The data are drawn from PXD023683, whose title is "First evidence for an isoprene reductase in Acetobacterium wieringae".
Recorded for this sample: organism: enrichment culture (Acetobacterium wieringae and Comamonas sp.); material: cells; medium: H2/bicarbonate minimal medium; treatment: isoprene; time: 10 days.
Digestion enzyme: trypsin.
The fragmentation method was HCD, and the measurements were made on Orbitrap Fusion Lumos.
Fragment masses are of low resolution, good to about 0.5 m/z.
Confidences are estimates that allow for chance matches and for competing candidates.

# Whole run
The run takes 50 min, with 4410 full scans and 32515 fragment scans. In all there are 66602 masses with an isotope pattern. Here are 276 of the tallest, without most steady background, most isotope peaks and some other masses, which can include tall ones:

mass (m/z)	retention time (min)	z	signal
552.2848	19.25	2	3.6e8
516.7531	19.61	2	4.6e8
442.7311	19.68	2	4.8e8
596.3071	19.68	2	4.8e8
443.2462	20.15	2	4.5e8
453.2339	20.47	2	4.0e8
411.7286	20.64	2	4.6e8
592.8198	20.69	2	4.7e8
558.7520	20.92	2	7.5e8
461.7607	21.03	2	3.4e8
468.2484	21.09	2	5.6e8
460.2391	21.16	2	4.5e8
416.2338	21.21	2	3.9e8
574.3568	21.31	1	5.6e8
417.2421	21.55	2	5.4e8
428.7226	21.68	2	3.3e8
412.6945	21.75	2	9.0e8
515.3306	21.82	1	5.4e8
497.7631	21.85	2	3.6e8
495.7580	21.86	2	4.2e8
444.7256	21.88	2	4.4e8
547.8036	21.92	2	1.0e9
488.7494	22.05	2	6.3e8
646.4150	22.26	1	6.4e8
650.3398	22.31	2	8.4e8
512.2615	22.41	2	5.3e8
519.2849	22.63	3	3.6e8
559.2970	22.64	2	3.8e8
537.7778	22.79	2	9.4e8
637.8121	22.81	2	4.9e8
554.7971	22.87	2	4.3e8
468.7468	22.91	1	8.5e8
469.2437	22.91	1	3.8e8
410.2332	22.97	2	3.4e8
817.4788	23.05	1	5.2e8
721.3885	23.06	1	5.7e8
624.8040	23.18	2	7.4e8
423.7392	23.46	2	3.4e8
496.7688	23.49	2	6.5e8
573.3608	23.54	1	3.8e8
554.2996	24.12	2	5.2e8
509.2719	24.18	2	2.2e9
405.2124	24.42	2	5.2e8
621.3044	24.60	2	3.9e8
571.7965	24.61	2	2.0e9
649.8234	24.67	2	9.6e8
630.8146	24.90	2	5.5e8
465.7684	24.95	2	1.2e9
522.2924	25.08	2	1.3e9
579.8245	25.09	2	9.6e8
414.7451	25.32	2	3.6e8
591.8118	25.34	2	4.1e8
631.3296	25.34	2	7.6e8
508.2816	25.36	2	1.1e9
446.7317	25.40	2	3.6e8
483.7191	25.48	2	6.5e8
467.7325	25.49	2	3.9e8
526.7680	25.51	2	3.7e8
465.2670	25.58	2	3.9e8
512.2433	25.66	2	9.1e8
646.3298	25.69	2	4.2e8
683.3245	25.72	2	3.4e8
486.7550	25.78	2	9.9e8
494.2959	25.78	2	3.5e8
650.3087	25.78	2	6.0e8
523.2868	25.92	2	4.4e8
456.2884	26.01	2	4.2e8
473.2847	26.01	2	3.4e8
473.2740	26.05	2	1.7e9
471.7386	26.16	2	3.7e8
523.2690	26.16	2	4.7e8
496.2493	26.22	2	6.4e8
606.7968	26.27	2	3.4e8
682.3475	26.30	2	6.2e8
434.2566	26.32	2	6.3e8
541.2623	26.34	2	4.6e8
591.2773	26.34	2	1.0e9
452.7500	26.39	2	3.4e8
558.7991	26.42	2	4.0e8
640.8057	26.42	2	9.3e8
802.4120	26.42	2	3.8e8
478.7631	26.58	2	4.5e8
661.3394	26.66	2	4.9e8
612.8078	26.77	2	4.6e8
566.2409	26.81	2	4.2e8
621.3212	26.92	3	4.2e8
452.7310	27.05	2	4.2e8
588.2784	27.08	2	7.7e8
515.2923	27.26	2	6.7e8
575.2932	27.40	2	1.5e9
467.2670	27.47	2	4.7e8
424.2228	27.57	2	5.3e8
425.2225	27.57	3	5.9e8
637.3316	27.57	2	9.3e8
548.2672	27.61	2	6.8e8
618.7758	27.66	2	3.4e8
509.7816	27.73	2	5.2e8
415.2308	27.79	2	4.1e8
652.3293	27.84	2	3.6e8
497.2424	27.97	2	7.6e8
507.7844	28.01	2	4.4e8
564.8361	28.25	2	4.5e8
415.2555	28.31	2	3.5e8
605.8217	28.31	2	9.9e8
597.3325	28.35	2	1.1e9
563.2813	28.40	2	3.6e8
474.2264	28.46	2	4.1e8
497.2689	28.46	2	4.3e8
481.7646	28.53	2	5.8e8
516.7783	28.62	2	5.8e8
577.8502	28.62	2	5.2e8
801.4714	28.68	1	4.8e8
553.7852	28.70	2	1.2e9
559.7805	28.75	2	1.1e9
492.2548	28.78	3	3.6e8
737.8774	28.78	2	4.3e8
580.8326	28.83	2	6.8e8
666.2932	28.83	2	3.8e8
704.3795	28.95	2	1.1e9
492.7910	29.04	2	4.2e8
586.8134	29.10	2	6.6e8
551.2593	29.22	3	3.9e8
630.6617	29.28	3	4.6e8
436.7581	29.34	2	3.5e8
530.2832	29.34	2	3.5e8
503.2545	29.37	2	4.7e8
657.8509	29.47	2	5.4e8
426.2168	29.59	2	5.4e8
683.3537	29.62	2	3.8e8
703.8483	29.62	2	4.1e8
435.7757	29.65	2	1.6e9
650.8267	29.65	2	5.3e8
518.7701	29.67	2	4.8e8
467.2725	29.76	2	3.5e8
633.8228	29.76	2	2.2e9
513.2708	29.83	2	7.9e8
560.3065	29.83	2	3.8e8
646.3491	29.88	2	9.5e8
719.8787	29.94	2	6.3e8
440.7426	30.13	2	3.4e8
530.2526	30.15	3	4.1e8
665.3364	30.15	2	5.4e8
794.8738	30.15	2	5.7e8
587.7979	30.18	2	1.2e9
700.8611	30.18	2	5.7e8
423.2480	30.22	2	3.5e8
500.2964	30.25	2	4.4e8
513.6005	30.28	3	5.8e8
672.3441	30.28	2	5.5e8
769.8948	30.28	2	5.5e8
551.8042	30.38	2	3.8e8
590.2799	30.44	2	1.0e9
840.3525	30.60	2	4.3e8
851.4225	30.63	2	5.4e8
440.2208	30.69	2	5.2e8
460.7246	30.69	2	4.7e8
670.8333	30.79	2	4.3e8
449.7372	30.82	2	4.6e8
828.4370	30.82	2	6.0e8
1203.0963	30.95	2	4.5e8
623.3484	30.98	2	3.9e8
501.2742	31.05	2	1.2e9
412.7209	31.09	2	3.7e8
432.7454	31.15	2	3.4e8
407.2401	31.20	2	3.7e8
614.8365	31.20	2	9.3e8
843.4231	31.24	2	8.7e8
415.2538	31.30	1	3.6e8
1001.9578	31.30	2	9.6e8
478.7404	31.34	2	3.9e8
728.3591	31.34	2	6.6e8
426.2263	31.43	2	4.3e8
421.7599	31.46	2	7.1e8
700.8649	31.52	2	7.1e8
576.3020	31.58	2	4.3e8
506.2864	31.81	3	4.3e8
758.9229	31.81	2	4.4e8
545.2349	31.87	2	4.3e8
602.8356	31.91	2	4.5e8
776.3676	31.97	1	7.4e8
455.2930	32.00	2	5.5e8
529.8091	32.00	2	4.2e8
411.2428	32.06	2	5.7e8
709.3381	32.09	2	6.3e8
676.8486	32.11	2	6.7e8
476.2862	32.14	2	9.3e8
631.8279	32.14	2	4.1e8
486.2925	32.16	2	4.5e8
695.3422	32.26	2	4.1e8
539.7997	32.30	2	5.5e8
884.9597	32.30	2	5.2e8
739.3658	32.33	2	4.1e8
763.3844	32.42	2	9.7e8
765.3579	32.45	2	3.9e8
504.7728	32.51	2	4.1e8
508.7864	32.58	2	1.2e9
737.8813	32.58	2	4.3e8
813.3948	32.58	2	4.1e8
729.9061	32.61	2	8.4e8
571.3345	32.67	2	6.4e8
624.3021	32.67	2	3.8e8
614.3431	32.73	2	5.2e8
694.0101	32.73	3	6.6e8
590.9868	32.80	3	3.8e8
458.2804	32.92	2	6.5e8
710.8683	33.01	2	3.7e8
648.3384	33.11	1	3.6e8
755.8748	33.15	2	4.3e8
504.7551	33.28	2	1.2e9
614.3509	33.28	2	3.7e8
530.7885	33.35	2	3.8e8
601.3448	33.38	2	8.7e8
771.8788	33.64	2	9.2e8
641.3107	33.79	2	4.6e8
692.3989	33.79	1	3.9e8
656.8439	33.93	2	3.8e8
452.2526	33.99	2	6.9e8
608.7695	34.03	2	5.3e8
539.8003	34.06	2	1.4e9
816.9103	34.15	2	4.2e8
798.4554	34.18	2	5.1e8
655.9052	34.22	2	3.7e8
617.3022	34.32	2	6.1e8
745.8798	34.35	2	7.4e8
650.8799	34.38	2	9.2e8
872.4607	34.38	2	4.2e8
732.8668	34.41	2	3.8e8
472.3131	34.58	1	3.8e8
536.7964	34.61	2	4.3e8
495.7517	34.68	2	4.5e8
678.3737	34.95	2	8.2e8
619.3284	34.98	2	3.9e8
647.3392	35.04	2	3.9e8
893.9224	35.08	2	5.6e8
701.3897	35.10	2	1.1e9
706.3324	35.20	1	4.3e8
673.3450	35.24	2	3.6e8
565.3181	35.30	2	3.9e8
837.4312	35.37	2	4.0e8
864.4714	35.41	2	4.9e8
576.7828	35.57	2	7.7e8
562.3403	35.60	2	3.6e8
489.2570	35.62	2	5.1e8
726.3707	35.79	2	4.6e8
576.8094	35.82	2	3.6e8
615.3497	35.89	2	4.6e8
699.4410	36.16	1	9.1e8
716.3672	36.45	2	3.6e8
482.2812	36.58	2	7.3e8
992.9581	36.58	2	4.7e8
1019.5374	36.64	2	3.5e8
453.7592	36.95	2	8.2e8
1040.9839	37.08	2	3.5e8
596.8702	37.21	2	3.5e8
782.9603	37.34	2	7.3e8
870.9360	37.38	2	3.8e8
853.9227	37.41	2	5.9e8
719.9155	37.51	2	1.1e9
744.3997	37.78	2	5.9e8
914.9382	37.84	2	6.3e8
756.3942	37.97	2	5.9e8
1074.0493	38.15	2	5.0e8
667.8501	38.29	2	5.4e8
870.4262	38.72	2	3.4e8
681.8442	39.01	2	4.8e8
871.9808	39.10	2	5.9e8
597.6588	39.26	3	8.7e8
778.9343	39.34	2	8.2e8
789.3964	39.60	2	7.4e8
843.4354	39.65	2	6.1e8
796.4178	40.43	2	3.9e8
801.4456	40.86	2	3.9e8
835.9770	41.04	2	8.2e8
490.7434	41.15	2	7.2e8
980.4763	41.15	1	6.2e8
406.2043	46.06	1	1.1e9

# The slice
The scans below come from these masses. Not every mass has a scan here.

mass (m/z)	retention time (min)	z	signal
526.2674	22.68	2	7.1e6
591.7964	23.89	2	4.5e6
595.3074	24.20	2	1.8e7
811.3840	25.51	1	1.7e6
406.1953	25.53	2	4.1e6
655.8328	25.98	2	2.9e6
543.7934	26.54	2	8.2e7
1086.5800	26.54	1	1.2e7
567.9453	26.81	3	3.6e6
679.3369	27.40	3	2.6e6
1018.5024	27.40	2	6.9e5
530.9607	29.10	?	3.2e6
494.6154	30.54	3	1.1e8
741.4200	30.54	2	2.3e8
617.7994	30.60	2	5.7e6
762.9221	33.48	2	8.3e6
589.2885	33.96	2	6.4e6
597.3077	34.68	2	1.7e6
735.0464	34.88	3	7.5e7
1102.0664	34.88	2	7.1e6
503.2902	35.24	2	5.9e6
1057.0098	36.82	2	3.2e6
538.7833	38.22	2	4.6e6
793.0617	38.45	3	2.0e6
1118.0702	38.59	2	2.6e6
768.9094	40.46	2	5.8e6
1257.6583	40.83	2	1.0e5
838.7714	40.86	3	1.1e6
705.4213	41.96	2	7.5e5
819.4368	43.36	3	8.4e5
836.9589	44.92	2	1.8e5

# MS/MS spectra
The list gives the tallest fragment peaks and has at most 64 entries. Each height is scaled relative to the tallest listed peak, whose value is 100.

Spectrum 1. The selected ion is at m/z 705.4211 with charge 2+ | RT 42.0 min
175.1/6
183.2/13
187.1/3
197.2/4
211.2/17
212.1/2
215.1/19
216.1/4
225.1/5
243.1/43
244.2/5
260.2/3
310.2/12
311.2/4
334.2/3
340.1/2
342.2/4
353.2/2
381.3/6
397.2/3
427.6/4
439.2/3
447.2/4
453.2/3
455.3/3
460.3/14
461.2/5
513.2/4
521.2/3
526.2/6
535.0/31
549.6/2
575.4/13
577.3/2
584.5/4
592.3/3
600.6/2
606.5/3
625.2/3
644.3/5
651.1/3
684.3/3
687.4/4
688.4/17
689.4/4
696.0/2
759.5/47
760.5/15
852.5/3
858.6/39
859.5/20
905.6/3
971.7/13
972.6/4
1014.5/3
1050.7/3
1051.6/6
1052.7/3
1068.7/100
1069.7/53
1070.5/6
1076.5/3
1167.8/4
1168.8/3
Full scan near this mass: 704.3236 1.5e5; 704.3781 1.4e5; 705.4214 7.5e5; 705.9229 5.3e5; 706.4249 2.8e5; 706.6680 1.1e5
Fragment assignments:
175.1  y1
460.3  y4
575.4  y5
688.4  y6
759.5  y7
858.6  y8
971.7  y9
1068.7  y10
535.0  y10++
1167.8  y11
584.5  y11++
243.1  b2
342.2  b3
439.2  b4
1050.7  y10-H2O
1051.6  y10-NH3
225.1  b2-H2O
215.1  a2
461.2  y4 13C
689.4  y6 13C
760.5  y7 13C
859.5  y8 13C
972.6  y9 13C
1052.7  y10-NH3 13C
1069.7  y10 13C
1168.8  y11 13C
Candidates, best first: {"ELVPLVALDATIR": "99%"}

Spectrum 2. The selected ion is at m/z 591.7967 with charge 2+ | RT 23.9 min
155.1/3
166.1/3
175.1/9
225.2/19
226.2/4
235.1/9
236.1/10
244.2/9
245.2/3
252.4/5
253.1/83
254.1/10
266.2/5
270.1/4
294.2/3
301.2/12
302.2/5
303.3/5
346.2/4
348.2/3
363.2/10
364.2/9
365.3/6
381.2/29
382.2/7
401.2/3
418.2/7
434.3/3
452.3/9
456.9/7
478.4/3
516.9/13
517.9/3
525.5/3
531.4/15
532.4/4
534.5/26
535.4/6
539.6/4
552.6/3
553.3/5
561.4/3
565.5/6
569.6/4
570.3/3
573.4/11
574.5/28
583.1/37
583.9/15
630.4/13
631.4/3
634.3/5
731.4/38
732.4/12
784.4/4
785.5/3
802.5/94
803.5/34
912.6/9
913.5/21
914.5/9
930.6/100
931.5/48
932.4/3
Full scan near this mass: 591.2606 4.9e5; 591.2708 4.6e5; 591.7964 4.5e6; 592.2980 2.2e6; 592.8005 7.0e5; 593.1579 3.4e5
Fragment assignments:
175.1  y1
418.2  y3
531.4  y4
630.4  y5
731.4  y6
802.5  y7
930.6  y8
534.5  y9++
253.1  b2
381.2  b3
452.3  b4
553.3  b5
401.2  y3-NH3
784.4  y7-H2O
912.6  y8-H2O
913.5  y8-NH3
235.1  b2-H2O
236.1  b2-NH3
363.2  b3-H2O
434.3  b4-H2O
634.3  b6-H2O
225.2  a2
583.1  p-H2O++
382.2  b3 13C
532.4  y4 13C
631.4  y5 13C
732.4  y6 13C
803.5  y7 13C
914.5  y8-NH3 13C
931.5  y8 13C
Candidates, best first: {"DHQATVLNER": "99%"}

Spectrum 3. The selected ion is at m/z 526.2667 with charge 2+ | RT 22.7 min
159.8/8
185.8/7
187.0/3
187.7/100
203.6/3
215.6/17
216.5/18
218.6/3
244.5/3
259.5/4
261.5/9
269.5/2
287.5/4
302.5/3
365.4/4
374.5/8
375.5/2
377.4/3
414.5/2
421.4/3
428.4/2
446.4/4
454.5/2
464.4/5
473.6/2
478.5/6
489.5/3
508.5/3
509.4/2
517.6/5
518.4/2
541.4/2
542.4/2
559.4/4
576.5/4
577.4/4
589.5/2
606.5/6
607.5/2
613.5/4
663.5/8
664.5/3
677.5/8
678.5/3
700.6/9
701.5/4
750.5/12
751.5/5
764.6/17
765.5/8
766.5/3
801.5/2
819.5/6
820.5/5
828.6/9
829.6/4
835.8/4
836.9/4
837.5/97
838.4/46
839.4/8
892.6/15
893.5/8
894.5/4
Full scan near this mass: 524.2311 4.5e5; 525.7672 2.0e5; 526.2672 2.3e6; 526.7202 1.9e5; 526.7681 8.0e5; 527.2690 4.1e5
Fragment assignments:
261.5  y2
374.5  y3
489.5  y4
576.5  y5
663.5  y6
750.5  y7
837.5  y8
215.6  b2
302.5  b3
559.4  y5-NH3
819.5  y8-H2O
375.5  y3 13C
664.5  y6 13C
751.5  y7 13C
838.4  y8 13C
Candidates, best first: {"TISSSSDLNK": "99%"}

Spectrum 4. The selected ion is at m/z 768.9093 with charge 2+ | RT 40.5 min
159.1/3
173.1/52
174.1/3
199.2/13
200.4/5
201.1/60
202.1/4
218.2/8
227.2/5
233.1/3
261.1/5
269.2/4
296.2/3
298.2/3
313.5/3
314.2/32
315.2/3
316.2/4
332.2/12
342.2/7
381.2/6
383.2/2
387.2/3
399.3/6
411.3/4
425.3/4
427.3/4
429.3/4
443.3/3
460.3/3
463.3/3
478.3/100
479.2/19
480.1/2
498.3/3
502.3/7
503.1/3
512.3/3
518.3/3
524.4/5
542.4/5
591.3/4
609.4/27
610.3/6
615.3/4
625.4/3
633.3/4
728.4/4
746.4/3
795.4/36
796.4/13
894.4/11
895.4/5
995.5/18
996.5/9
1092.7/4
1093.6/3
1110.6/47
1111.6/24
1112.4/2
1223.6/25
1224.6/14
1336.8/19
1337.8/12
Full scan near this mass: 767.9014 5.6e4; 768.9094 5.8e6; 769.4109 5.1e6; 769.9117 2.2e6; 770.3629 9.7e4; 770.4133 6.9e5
Fragment assignments:
218.2  y2
381.2  y3
478.3  y4
609.4  y5
795.4  y6
894.4  y7
995.5  y8
498.3  y8++
1110.6  y9
1223.6  y10
1336.8  y11
201.1  b2
314.2  b3
427.3  b4
542.4  b5
460.3  y4-H2O
591.3  y5-H2O
1092.7  y9-H2O
296.2  b3-H2O
524.4  b5-H2O
625.4  b6-H2O
173.1  a2
399.3  a4
159.1  W immonium
479.2  y4 13C
610.3  y5 13C
796.4  y6 13C
895.4  y7 13C
996.5  y8 13C
1111.6  y9 13C
1224.6  y10 13C
1337.8  y11 13C
Candidates, best first: {"TVLIDTVWMPYAK": "99%"}

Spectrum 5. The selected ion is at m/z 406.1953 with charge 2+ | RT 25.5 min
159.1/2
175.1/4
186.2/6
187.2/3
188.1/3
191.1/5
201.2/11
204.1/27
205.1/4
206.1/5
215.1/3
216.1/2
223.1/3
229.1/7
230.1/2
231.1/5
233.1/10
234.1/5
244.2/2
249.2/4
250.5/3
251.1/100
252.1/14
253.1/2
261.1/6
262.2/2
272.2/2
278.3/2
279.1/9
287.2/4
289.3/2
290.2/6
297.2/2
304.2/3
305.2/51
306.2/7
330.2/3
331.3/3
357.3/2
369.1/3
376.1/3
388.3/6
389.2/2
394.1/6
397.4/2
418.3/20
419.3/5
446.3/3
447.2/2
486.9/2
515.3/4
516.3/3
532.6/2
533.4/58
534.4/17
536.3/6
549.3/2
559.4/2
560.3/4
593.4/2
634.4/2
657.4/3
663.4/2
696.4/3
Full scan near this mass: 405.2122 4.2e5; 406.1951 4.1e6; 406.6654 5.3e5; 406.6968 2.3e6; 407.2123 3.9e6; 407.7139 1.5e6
Fragment assignments:
204.1  y2
305.2  y3
418.3  y4
533.4  y5
696.4  y6
279.1  b2
394.1  b3
186.2  y2-H2O
287.2  y3-H2O
261.1  b2-H2O
376.1  b3-H2O
251.1  a2
419.3  y4 13C
534.4  y5 13C
Candidates, best first: {"DYDITGK": "85%", "other": "15%"}

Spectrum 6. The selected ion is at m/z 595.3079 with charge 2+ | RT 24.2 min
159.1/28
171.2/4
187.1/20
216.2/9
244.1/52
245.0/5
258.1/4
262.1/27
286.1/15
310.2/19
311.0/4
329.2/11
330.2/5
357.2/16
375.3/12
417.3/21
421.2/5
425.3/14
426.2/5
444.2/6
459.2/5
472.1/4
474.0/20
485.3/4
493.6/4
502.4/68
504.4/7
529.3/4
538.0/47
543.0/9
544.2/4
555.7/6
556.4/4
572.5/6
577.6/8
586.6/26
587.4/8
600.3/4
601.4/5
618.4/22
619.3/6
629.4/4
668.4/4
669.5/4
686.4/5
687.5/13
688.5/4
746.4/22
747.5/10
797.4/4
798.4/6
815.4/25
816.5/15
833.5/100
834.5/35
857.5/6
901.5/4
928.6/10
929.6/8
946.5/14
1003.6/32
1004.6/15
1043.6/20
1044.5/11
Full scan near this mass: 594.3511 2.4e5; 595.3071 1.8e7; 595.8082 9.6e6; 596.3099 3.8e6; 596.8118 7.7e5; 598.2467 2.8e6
Fragment assignments:
262.1  y2
375.3  y3
504.4  y4
618.4  y5
746.4  y6
833.5  y7
417.3  y7++
946.5  y8
474.0  y8++
1003.6  y9
502.4  y9++
538.0  y10++
187.1  b2
244.1  b3
357.2  b4
444.2  b5
686.4  b7
815.4  b8
1043.6  b10
600.3  y5-H2O
601.4  y5-NH3
668.4  b7-H2O
797.4  b8-H2O
798.4  b8-NH3
159.1  a2
216.2  a3
329.2  a4
928.6  b9 or y8-H2O
586.6  p-H2O++
619.3  y5 13C
747.5  y6 13C
834.5  y7 13C
1004.6  y9 13C
1044.5  b10 13C
Candidates, best first: {"DAGLSKNELDK": "99%"}

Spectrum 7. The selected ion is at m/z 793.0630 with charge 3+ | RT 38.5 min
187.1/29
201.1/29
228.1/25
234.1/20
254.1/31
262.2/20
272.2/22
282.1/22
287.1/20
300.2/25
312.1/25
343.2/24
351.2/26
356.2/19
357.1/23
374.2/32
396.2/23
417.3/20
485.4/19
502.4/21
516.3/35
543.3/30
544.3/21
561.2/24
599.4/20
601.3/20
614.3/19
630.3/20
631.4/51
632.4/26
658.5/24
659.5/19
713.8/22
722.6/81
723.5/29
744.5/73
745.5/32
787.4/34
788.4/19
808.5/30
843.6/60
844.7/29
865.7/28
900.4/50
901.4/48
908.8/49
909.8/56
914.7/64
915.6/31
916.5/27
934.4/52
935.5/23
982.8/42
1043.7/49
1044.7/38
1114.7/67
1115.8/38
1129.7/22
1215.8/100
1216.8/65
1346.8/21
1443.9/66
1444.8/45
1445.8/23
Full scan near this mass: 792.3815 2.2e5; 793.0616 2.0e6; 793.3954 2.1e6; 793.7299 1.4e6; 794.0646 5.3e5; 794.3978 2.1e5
Fragment assignments:
502.4  y4
631.4  y5
744.5  y6
843.6  y7
914.7  y8
1043.7  y9
1114.7  y10
1215.8  y11
1346.8  y12
1443.9  y13
722.6  y13++
808.5  y15++
865.7  y16++
908.8  y17++
982.8  y18++
187.1  b2
300.2  b3
561.2  b5
934.4  b9
485.4  y4-NH3
614.3  y5-NH3
599.4  y11-H2O++
396.2  b4-H2O
543.3  b5-H2O
630.3  b6-H2O
272.2  a3
787.4  p-H2O+++
745.5  y6 13C
844.7  y7 13C
915.6  y8 13C
935.5  b9 13C
1044.7  y9 13C
1115.8  y10 13C
1216.8  y11 13C
1444.8  y13 13C
Candidates, best first: {"EGINFSNGN[Deamidated]PMTAEAVIENLKK": "65%", "EGINFSN[Deamidated]GNPMTAEAVIENLKK": "30%"}
The fragments leave the site open.

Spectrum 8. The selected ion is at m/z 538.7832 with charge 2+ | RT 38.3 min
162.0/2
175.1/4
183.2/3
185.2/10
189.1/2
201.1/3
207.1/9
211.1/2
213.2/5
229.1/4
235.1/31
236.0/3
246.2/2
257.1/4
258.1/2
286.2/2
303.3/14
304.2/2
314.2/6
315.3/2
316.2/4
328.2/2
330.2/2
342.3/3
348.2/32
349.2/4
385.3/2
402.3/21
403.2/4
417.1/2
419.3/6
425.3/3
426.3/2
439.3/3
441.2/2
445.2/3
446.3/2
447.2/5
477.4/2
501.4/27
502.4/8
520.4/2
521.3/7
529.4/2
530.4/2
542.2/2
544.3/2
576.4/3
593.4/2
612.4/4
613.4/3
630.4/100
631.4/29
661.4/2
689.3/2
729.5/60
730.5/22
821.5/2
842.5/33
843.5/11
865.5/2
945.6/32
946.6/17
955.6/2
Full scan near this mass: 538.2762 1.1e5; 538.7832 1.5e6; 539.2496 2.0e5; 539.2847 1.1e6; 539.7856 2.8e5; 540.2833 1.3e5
Fragment assignments:
175.1  y1
246.2  y2
303.3  y3
402.3  y4
501.4  y5
630.4  y6
729.5  y7
842.5  y8
945.6  y9
235.1  b2
348.2  b3
447.2  b4
576.4  b5
229.1  y2-NH3
286.2  y3-NH3
385.3  y4-NH3
612.4  y6-H2O
207.1  a2
419.3  a4
403.2  y4 13C
502.4  y5 13C
631.4  y6 13C
730.5  y7 13C
843.5  y8 13C
946.6  y9 13C
Candidates, best first: {"MCLVEVVGAR": "99%"}

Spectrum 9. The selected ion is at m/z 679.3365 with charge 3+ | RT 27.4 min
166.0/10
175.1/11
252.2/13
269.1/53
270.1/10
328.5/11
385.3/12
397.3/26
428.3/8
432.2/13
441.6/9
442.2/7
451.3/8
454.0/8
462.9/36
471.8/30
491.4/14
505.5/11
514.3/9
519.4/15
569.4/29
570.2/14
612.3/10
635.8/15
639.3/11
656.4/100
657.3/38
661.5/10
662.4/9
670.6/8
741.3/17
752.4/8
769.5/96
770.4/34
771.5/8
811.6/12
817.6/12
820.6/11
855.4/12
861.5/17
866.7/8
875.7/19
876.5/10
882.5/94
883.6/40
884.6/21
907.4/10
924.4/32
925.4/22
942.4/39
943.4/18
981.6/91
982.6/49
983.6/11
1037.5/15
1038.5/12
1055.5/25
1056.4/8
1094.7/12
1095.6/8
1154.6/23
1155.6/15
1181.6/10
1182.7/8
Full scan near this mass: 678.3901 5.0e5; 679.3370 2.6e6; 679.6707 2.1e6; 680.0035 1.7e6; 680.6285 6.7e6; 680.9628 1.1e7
Fragment assignments:
175.1  y1
432.2  y3
569.4  y4
656.4  y5
769.5  y6
385.3  y6++
882.5  y7
442.2  y7++
981.6  y8
491.4  y8++
1094.7  y9
1181.6  y10
820.6  y14++
269.1  b2
397.3  b3
612.3  b5
741.3  b6
855.4  b7
428.3  b7++
942.4  b8
471.8  b8++
1055.5  b9
1154.6  b10
752.4  y6-NH3
811.6  y14-H2O++
924.4  b8-H2O
462.9  b8-H2O++
1037.5  b9-H2O
519.4  b9-H2O++
639.3  y5-NH3 or y11-H2O++
570.2  y4 13C
657.3  y5 13C
770.4  y6 13C
883.6  y7 13C
925.4  b8-H2O 13C
943.4  b8 13C
982.6  y8 13C
1038.5  b9-H2O 13C
1056.4  b9 13C
1095.6  y9 13C
1155.6  b10 13C
1182.7  y10 13C
Candidates, best first: {"MHQSQENSIVIISHQER": "99%"}

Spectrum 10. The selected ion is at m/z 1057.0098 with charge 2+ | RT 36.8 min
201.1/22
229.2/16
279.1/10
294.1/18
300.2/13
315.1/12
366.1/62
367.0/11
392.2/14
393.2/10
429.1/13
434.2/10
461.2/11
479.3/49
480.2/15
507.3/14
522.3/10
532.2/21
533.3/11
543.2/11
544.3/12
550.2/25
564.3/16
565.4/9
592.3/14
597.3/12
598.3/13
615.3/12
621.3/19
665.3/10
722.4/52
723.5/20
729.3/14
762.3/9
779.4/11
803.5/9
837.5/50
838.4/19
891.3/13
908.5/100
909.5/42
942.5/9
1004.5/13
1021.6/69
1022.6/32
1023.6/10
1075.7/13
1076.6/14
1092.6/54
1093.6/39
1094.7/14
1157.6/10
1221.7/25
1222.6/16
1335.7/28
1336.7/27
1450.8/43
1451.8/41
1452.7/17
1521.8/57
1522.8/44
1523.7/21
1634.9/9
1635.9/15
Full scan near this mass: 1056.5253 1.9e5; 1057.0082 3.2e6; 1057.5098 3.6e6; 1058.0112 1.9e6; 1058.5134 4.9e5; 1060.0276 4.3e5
Fragment assignments:
294.1  y2
507.3  y4
621.3  y5
722.4  y6
837.5  y7
908.5  y8
1021.6  y9
1092.6  y10
1221.7  y11
1335.7  y12
1450.8  y13
1521.8  y14
1634.9  y15
201.1  b2
479.3  b4
592.3  b5
461.2  b4-H2O
1004.5  b9-NH3
564.3  a5
480.2  b4 13C
723.5  y6 13C
838.4  y7 13C
909.5  y8 13C
1022.6  y9 13C
1093.6  y10 13C
1222.6  y11 13C
1336.7  y12 13C
1451.8  y13 13C
1522.8  y14 13C
Candidates, best first: {"ISYDLADNEALADTNNVFK": "99%"}

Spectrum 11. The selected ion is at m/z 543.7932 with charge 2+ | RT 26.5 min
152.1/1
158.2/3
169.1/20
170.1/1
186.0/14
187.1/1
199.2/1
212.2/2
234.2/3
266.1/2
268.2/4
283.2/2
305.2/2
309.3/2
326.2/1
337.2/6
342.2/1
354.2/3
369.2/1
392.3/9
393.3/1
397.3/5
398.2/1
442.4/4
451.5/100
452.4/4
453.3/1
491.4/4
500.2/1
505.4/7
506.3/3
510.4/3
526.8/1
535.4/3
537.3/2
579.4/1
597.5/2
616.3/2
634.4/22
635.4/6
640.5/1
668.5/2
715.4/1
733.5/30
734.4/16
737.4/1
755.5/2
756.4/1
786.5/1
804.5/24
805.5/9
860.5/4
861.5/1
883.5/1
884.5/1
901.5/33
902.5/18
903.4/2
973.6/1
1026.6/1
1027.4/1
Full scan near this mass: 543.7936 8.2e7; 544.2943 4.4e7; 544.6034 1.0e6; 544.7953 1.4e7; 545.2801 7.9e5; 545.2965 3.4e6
Fragment assignments:
234.2  y2
305.2  y3
392.3  y4
505.4  y5
634.4  y6
733.5  y7
804.5  y8
901.5  y9
451.5  y9++
186.0  b2
283.2  b3
354.2  b4
616.3  y6-H2O
442.4  y9-H2O++
169.1  b2-NH3
266.1  b3-NH3
337.2  b4-NH3
158.2  a2
393.3  y4 13C
506.3  y5 13C
635.4  y6 13C
734.4  y7 13C
805.5  y8 13C
902.5  y9 13C
Candidates, best first: {"ANPAVEISASK": "99%"}

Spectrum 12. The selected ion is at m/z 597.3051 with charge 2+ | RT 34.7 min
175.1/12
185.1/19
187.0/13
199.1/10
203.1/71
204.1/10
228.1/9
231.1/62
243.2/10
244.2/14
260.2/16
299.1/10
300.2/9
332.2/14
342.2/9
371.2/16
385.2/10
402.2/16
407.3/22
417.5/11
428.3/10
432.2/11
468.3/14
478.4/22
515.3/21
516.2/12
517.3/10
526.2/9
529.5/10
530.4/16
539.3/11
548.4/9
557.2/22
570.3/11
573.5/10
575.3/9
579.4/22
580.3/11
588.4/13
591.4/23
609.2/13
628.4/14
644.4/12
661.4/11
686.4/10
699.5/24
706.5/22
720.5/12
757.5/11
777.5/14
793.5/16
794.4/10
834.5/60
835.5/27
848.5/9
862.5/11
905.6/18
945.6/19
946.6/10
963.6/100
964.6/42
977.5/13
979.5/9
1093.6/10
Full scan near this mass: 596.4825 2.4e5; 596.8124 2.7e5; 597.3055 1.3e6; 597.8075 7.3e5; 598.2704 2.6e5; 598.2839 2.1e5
Fragment assignments:
260.2  y2
407.3  y3
478.4  y4
591.4  y5
706.5  y6
777.5  y7
834.5  y8
963.6  y9
231.1  b2
945.6  y9-H2O
342.2  b3-H2O
203.1  a2
332.2  a3
575.3  a6
588.4  p-H2O++
835.5  y8 13C
946.6  y9-H2O 13C
964.6  y9 13C
Candidates, best first: {"TEEGADLAFLK": "99%"}

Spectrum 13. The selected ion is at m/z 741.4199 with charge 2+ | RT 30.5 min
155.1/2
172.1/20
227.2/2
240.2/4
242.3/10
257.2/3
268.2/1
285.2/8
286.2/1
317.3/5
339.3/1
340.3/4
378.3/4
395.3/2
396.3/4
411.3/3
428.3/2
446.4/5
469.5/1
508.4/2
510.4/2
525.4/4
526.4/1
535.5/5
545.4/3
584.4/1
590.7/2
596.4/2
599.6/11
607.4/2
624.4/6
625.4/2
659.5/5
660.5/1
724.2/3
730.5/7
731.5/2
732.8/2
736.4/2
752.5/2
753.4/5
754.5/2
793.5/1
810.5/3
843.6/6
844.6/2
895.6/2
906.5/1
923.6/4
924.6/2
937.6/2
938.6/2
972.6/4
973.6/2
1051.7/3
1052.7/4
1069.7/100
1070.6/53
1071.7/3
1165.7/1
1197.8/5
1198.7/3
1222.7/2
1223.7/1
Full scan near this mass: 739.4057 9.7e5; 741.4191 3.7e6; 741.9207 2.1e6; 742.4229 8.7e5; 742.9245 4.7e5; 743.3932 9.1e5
Fragment assignments:
317.3  y3
446.4  y4
545.4  y5
659.5  y6
730.5  y7
843.6  y8
972.6  y9
1069.7  y10
535.5  y10++
1197.8  y11
599.6  y11++
172.1  b2
285.2  b3
752.5  b7
937.6  b9
1165.7  b11
1222.7  b12
242.3  y2-H2O
1051.7  y10-H2O
1052.7  y10-NH3
155.1  b2-NH3
396.3  b4-NH3
257.2  a3
660.5  y6 13C
731.5  y7 13C
844.6  y8 13C
973.6  y9 13C
1070.6  y10 13C
1198.7  y11 13C
1223.7  b12 13C
Candidates, best first: {"GNLKPEIANVEGLK": "99%"}

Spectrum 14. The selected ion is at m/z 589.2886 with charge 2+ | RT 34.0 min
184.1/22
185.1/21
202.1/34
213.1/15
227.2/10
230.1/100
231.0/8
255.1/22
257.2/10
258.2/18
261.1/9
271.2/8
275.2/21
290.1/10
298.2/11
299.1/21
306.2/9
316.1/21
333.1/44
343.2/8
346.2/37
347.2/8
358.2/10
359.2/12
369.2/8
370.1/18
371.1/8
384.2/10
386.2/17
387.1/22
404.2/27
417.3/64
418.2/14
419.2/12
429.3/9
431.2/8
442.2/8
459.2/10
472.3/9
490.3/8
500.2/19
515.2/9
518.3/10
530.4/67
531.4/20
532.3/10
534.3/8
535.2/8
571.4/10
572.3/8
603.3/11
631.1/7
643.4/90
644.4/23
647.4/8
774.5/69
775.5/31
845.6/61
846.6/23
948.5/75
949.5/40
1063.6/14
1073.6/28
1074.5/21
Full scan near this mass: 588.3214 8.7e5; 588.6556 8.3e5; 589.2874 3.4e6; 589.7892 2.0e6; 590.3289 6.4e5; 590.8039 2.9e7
Fragment assignments:
275.2  y2
346.2  y3
417.3  y4
530.4  y5
643.4  y6
774.5  y7
845.6  y8
948.5  y9
1063.6  y10
230.1  b2
333.1  b3
404.2  b4
257.2  y2-H2O
258.2  y2-NH3
213.1  b2-NH3
316.1  b3-NH3
386.2  b4-H2O
387.1  b4-NH3
518.3  b5-NH3
631.1  b6-NH3
202.1  a2
418.2  y4 13C
531.4  y5 13C
644.4  y6 13C
775.5  y7 13C
846.6  y8 13C
949.5  y9 13C
Candidates, best first: {"NDCAMLLAAQK": "99%"}

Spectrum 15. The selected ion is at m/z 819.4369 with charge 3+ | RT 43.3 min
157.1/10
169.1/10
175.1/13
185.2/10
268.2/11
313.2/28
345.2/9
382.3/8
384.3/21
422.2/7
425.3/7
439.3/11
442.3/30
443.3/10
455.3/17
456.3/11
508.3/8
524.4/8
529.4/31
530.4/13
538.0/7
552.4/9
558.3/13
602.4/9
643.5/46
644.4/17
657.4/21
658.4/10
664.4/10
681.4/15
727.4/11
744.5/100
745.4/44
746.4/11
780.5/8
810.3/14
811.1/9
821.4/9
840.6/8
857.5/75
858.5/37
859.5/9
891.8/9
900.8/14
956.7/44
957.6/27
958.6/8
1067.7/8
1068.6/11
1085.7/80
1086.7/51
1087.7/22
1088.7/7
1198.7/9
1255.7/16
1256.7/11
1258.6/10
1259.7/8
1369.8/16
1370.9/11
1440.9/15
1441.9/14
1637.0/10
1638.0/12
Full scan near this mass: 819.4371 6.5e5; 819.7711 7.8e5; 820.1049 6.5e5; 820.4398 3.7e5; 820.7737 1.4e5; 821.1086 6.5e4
Fragment assignments:
175.1  y1
345.2  y3
442.3  y4
529.4  y5
643.5  y6
744.5  y7
857.5  y8
956.7  y9
1085.7  y10
1198.7  y11
1255.7  y12
1369.8  y13
1440.9  y14
1637.0  y16
900.8  y17++
185.2  b2
313.2  b3
384.3  b4
455.3  b5
558.3  b6
657.4  b7
1258.6  b13
425.3  y4-NH3
727.4  y7-NH3
840.6  y8-NH3
1067.7  y10-H2O
1068.6  y10-NH3
891.8  y17-H2O++
443.3  y4 13C
644.4  y6 13C
658.4  b7 13C
745.4  y7 13C
858.5  y8 13C
957.6  y9 13C
1086.7  y10 13C
1256.7  y12 13C
1259.7  b13 13C
1370.9  y13 13C
1441.9  y14 13C
1638.0  y16 13C
Candidates, best first: {"ALQAACVYPVANGIEVLTNSPAVR": "99%"}

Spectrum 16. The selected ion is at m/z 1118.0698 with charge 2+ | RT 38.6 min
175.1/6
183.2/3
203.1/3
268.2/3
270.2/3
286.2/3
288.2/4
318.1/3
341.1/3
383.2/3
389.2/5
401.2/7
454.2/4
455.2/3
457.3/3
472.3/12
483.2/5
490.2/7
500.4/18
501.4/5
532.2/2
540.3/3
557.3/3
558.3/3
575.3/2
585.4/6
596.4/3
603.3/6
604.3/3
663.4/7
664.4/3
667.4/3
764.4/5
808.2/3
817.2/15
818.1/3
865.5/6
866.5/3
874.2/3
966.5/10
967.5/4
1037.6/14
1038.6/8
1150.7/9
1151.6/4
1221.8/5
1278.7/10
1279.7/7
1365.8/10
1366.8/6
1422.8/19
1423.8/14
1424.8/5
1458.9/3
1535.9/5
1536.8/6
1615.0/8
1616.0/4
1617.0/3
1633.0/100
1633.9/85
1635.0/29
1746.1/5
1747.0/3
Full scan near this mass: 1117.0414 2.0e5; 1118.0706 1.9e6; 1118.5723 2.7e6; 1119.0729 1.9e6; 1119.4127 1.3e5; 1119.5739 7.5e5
Fragment assignments:
500.4  y4
663.4  y5
764.4  y6
865.5  y7
966.5  y8
1037.6  y9
1150.7  y10
1221.8  y11
1278.7  y12
1365.8  y13
1422.8  y14
1535.9  y15
1633.0  y16
817.2  y16++
1746.1  y17
203.1  b2
389.2  b4
490.2  b5
603.3  b6
483.2  y4-NH3
1615.0  y16-H2O
472.3  b5-H2O
585.4  b6-H2O
575.3  a6
501.4  y4 13C
604.3  b6 13C
664.4  y5 13C
866.5  y7 13C
967.5  y8 13C
1038.6  y9 13C
1151.6  y10 13C
1279.7  y12 13C
1366.8  y13 13C
1423.8  y14 13C
1536.8  y15 13C
1633.9  y16 13C
1747.0  y17 13C
Candidates, best first: {"AMADTLPLGSGALATTTYPLDR": "98%"}

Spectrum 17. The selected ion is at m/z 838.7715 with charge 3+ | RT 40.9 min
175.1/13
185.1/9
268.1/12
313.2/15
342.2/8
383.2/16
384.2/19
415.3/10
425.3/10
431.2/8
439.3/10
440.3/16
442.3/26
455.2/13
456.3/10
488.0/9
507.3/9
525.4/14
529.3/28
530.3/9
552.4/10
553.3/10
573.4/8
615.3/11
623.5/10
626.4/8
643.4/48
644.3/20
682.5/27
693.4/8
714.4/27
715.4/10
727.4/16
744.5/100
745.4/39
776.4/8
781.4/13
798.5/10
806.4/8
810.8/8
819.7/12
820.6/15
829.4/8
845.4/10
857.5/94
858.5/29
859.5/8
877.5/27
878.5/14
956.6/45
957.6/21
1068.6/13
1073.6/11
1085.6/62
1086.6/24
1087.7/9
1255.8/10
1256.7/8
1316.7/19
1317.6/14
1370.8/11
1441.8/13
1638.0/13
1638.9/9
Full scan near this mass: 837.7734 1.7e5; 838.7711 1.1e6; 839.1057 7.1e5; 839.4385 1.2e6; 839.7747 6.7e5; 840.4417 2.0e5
Relative to scan 15, the neutral mass is about 58.00 Da heavier. Shared peaks include scan 15's y4, y5, y6, y7, y8, y9, y10 and y12. Moved by the same mass: scan 15's b13 to 1316.7.
Fragment assignments:
175.1  y1
442.3  y4
529.3  y5
643.4  y6
744.5  y7
857.5  y8
956.6  y9
1085.6  y10
1255.8  y12
1370.8  y13
1441.8  y14
1638.0  y16
819.7  y16++
185.1  b2
313.2  b3
384.2  b4
455.2  b5
615.3  b6
714.4  b7
877.5  b8
1073.6  b10
1316.7  b13
829.4  b16++
425.3  y4-NH3
626.4  y6-NH3
727.4  y7-NH3
1068.6  y10-NH3
820.6  b16-H2O++
530.3  y5 13C
644.3  y6 13C
745.4  y7 13C
858.5  y8 13C
878.5  b8 13C
957.6  y9 13C
1086.6  y10 13C
1256.7  y12 13C
1317.6  b13 13C
1638.9  y16 13C
Candidates, best first: {"ALQAAC[Carbamidomethyl]VYPVAN[Deamidated]GIEVLTNSPAVR": "95%"}

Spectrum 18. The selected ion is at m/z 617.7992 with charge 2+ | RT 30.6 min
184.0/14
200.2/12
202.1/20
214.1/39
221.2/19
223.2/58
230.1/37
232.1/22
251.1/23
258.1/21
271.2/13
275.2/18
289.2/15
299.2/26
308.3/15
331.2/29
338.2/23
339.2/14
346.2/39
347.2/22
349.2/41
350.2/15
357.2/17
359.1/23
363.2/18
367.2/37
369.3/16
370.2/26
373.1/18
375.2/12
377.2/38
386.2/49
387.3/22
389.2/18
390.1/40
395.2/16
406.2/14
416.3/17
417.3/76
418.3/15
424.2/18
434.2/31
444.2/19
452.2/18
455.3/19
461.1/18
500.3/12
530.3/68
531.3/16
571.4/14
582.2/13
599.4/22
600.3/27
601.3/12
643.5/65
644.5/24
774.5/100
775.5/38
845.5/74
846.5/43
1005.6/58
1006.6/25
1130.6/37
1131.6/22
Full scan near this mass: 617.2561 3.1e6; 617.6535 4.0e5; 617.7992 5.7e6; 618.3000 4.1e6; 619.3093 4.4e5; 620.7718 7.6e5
Against scan 14, this peptide measures about 57.02 Da heavier. Recurring here: that scan's b2, y2, y3, y4, y5, y6, y7 and y8. Moved by the same mass: scan 14's b3 to 390.1, b4 to 461.1, y9 to 1005.6.
Fragment assignments:
275.2  y2
346.2  y3
417.3  y4
530.3  y5
643.5  y6
774.5  y7
845.5  y8
1005.6  y9
230.1  b2
390.1  b3
461.1  b4
258.1  y2-NH3
373.1  b3-NH3
444.2  b4-NH3
202.1  a2
418.3  y4 13C
531.3  y5 13C
644.5  y6 13C
775.5  y7 13C
846.5  y8 13C
1006.6  y9 13C
Candidates, best first: {"NDC[Carbamidomethyl]AMLLAAQK": "99%"}

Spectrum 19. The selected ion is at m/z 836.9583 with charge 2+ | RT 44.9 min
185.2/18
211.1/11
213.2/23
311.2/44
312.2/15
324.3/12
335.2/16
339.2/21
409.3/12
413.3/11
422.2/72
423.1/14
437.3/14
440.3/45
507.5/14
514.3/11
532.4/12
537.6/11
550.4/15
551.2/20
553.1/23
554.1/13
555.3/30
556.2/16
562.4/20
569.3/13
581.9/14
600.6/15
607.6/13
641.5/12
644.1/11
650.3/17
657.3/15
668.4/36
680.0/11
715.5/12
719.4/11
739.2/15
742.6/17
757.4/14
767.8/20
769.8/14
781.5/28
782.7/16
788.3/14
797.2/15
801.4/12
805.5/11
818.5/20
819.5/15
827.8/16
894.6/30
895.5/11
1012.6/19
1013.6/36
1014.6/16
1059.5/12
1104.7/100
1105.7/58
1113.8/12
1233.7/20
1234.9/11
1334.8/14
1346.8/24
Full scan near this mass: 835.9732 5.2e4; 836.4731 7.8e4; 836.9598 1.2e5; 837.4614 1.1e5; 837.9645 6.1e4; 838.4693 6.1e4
Fragment assignments:
335.2  y3
555.3  y5
668.4  y6
781.5  y7
894.6  y8
1104.7  y10
553.1  y10++
1233.7  y11
1334.8  y12
339.2  b4
440.3  b5
569.3  b6
422.2  b5-H2O
551.2  b6-H2O
311.2  a4
423.1  b5-H2O 13C
782.7  y7 13C
895.5  y8 13C
1105.7  y10 13C
1234.9  y11 13C
Candidates, best first: {"[Gln->pyro-Glu]-QGGITEPILLLGYTSK": "90%"}

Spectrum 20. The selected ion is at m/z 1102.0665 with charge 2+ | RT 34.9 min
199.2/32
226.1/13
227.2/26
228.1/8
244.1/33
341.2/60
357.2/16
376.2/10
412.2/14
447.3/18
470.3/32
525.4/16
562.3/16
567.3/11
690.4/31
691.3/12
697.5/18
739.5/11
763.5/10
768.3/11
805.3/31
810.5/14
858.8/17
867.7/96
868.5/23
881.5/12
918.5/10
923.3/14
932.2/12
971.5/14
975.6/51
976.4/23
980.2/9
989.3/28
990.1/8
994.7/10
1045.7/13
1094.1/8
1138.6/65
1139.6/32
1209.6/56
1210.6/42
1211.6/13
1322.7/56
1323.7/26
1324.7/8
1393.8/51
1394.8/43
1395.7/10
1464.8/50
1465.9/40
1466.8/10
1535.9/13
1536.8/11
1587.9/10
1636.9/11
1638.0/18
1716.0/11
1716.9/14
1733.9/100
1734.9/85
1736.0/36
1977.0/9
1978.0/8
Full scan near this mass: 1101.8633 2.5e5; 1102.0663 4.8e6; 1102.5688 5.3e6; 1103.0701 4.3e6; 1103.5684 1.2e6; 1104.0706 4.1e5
Fragment assignments:
376.2  y3
447.3  y4
562.3  y5
690.4  y6
805.3  y7
918.5  y8
975.6  y9
1138.6  y10
1209.6  y11
1322.7  y12
1393.8  y13
697.5  y13++
1464.8  y14
1535.9  y15
768.3  y15++
1636.9  y16
1733.9  y17
867.7  y17++
932.2  y18++
1977.0  y19
989.3  y19++
1045.7  y20++
227.2  b2
341.2  b3
470.3  b4
567.3  b5
739.5  b7
810.5  b8
881.5  b9
994.7  b10
1716.0  y17-H2O
1716.9  y17-NH3
980.2  y19-H2O++
199.2  a2
691.3  y6 13C
976.4  y9 13C
1139.6  y10 13C
1210.6  y11 13C
1323.7  y12 13C
1394.8  y13 13C
1465.9  y14 13C
1536.8  y15 13C
1734.9  y17 13C
1978.0  y19 13C
Candidates, best first: {"IINEPTAAALAYGLDKDANDK": "99%"}

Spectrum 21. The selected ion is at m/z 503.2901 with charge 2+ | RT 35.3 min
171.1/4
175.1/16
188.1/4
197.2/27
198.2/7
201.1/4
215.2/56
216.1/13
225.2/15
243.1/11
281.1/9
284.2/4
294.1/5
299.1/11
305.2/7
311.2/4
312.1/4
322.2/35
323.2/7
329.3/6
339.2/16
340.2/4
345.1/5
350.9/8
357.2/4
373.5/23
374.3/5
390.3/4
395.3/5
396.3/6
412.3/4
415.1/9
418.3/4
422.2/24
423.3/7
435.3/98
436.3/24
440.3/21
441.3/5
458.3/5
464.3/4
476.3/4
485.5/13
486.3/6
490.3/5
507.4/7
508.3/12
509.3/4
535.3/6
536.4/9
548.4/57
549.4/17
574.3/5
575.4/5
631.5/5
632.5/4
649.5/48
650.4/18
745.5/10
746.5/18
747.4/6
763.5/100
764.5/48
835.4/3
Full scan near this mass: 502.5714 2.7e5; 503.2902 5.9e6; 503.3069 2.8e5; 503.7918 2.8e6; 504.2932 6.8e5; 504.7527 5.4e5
Fragment assignments:
175.1  y1
322.2  y2
435.3  y3
548.4  y4
649.5  y5
763.5  y6
243.1  b2
357.2  b3
458.3  b4
305.2  y2-NH3
418.3  y3-NH3
631.5  y5-H2O
745.5  y6-H2O
746.5  y6-NH3
225.2  b2-H2O
339.2  b3-H2O
440.3  b4-H2O
215.2  a2
329.3  a3
436.3  y3 13C
549.4  y4 13C
650.4  y5 13C
747.4  y6-NH3 13C
764.5  y6 13C
Candidates, best first: {"ELNTIIFR": "99%"}

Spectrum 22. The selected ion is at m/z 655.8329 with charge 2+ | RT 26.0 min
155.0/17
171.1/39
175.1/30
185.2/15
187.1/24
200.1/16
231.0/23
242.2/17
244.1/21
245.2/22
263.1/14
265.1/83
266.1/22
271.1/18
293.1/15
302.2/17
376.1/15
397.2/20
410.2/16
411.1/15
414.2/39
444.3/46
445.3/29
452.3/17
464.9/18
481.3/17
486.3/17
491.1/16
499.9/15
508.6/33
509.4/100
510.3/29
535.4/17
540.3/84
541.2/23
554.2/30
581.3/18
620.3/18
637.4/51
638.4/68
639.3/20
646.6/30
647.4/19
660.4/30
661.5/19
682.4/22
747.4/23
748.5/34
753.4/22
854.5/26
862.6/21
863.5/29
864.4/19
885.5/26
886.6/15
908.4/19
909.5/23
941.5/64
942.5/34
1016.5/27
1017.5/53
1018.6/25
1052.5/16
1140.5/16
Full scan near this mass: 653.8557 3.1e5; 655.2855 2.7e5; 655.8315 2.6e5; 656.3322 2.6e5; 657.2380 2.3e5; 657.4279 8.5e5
Fragment assignments:
452.3  y4
581.3  y5
682.4  y6
753.4  y7
854.5  y8
941.5  y9
535.4  y10++
1140.5  y11
171.1  b2
242.2  b3
200.1  y2-H2O
1052.5  y10-NH3
540.3  b6-H2O
646.6  p-H2O++
942.5  y9 13C
Candidates, best first: {"VAAQSTATEFSAK": "99%"}

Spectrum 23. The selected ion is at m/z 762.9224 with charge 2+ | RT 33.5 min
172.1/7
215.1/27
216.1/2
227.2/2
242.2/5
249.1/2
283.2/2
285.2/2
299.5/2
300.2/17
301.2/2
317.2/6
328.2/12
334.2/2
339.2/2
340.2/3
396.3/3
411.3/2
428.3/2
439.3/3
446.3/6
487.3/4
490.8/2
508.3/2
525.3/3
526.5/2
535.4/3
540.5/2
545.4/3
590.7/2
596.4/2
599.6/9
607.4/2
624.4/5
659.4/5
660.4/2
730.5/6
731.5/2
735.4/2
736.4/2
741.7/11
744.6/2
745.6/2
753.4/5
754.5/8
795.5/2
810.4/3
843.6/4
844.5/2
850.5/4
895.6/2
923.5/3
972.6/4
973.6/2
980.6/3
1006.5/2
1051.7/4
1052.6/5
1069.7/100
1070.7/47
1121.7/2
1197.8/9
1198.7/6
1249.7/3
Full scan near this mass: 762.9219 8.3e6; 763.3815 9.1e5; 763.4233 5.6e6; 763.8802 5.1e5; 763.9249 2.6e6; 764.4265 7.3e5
Against scan 13, this peptide measures about 43.01 Da heavier. Shared peaks include scan 13's y5, y6, y7, y8, y9, y10, y11 and y11++. Moved by the same mass: scan 13's b2 to 215.1, b3 to 328.2, b7 to 795.5, b9 to 980.6.
Fragment assignments:
317.2  y3
446.3  y4
545.4  y5
659.4  y6
730.5  y7
843.6  y8
972.6  y9
1069.7  y10
1197.8  y11
599.6  y11++
215.1  b2
328.2  b3
795.5  b7
980.6  b9
242.2  y2-H2O
1052.6  y10-NH3
439.3  b4-NH3
300.2  a3
525.3  a5
660.4  y6 13C
731.5  y7 13C
844.5  y8 13C
973.6  y9 13C
1070.7  y10 13C
1198.7  y11 13C
Candidates, best first: {"[Carbamyl]-GNLKPEIANVEGLK": "85%", "other": "15%"}

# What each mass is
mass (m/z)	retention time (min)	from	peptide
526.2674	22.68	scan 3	TISSSSDLNK
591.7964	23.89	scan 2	DHQATVLNER
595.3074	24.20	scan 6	DAGLSKNELDK
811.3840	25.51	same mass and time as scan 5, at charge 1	DYDITGK
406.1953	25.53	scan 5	DYDITGK
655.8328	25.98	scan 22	VAAQSTATEFSAK
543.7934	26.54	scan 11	ANPAVEISASK
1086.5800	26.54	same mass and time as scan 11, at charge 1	ANPAVEISASK
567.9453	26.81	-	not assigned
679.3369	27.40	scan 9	MHQSQENSIVIISHQER
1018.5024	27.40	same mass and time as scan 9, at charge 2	MHQSQENSIVIISHQER
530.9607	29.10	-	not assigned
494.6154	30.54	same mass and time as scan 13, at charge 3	GNLKPEIANVEGLK
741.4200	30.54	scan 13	GNLKPEIANVEGLK
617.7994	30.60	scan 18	NDC[Carbamidomethyl]AMLLAAQK
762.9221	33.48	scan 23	[Carbamyl]-GNLKPEIANVEGLK
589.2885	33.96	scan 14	NDCAMLLAAQK
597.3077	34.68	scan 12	TEEGADLAFLK
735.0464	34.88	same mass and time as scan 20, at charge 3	IINEPTAAALAYGLDKDANDK
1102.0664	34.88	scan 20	IINEPTAAALAYGLDKDANDK
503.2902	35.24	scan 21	ELNTIIFR
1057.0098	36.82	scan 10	ISYDLADNEALADTNNVFK
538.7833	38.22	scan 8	MCLVEVVGAR
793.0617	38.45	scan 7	EGINFSNGN[Deamidated]PMTAEAVIENLKK (site uncertain)
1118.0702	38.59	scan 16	AMADTLPLGSGALATTTYPLDR
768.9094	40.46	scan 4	TVLIDTVWMPYAK
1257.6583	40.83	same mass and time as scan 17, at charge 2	ALQAAC[Carbamidomethyl]VYPVAN[Deamidated]GIEVLTNSPAVR
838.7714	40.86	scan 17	ALQAAC[Carbamidomethyl]VYPVAN[Deamidated]GIEVLTNSPAVR
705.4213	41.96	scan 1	ELVPLVALDATIR
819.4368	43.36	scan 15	ALQAACVYPVANGIEVLTNSPAVR
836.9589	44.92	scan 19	[Gln->pyro-Glu]-QGGITEPILLLGYTSK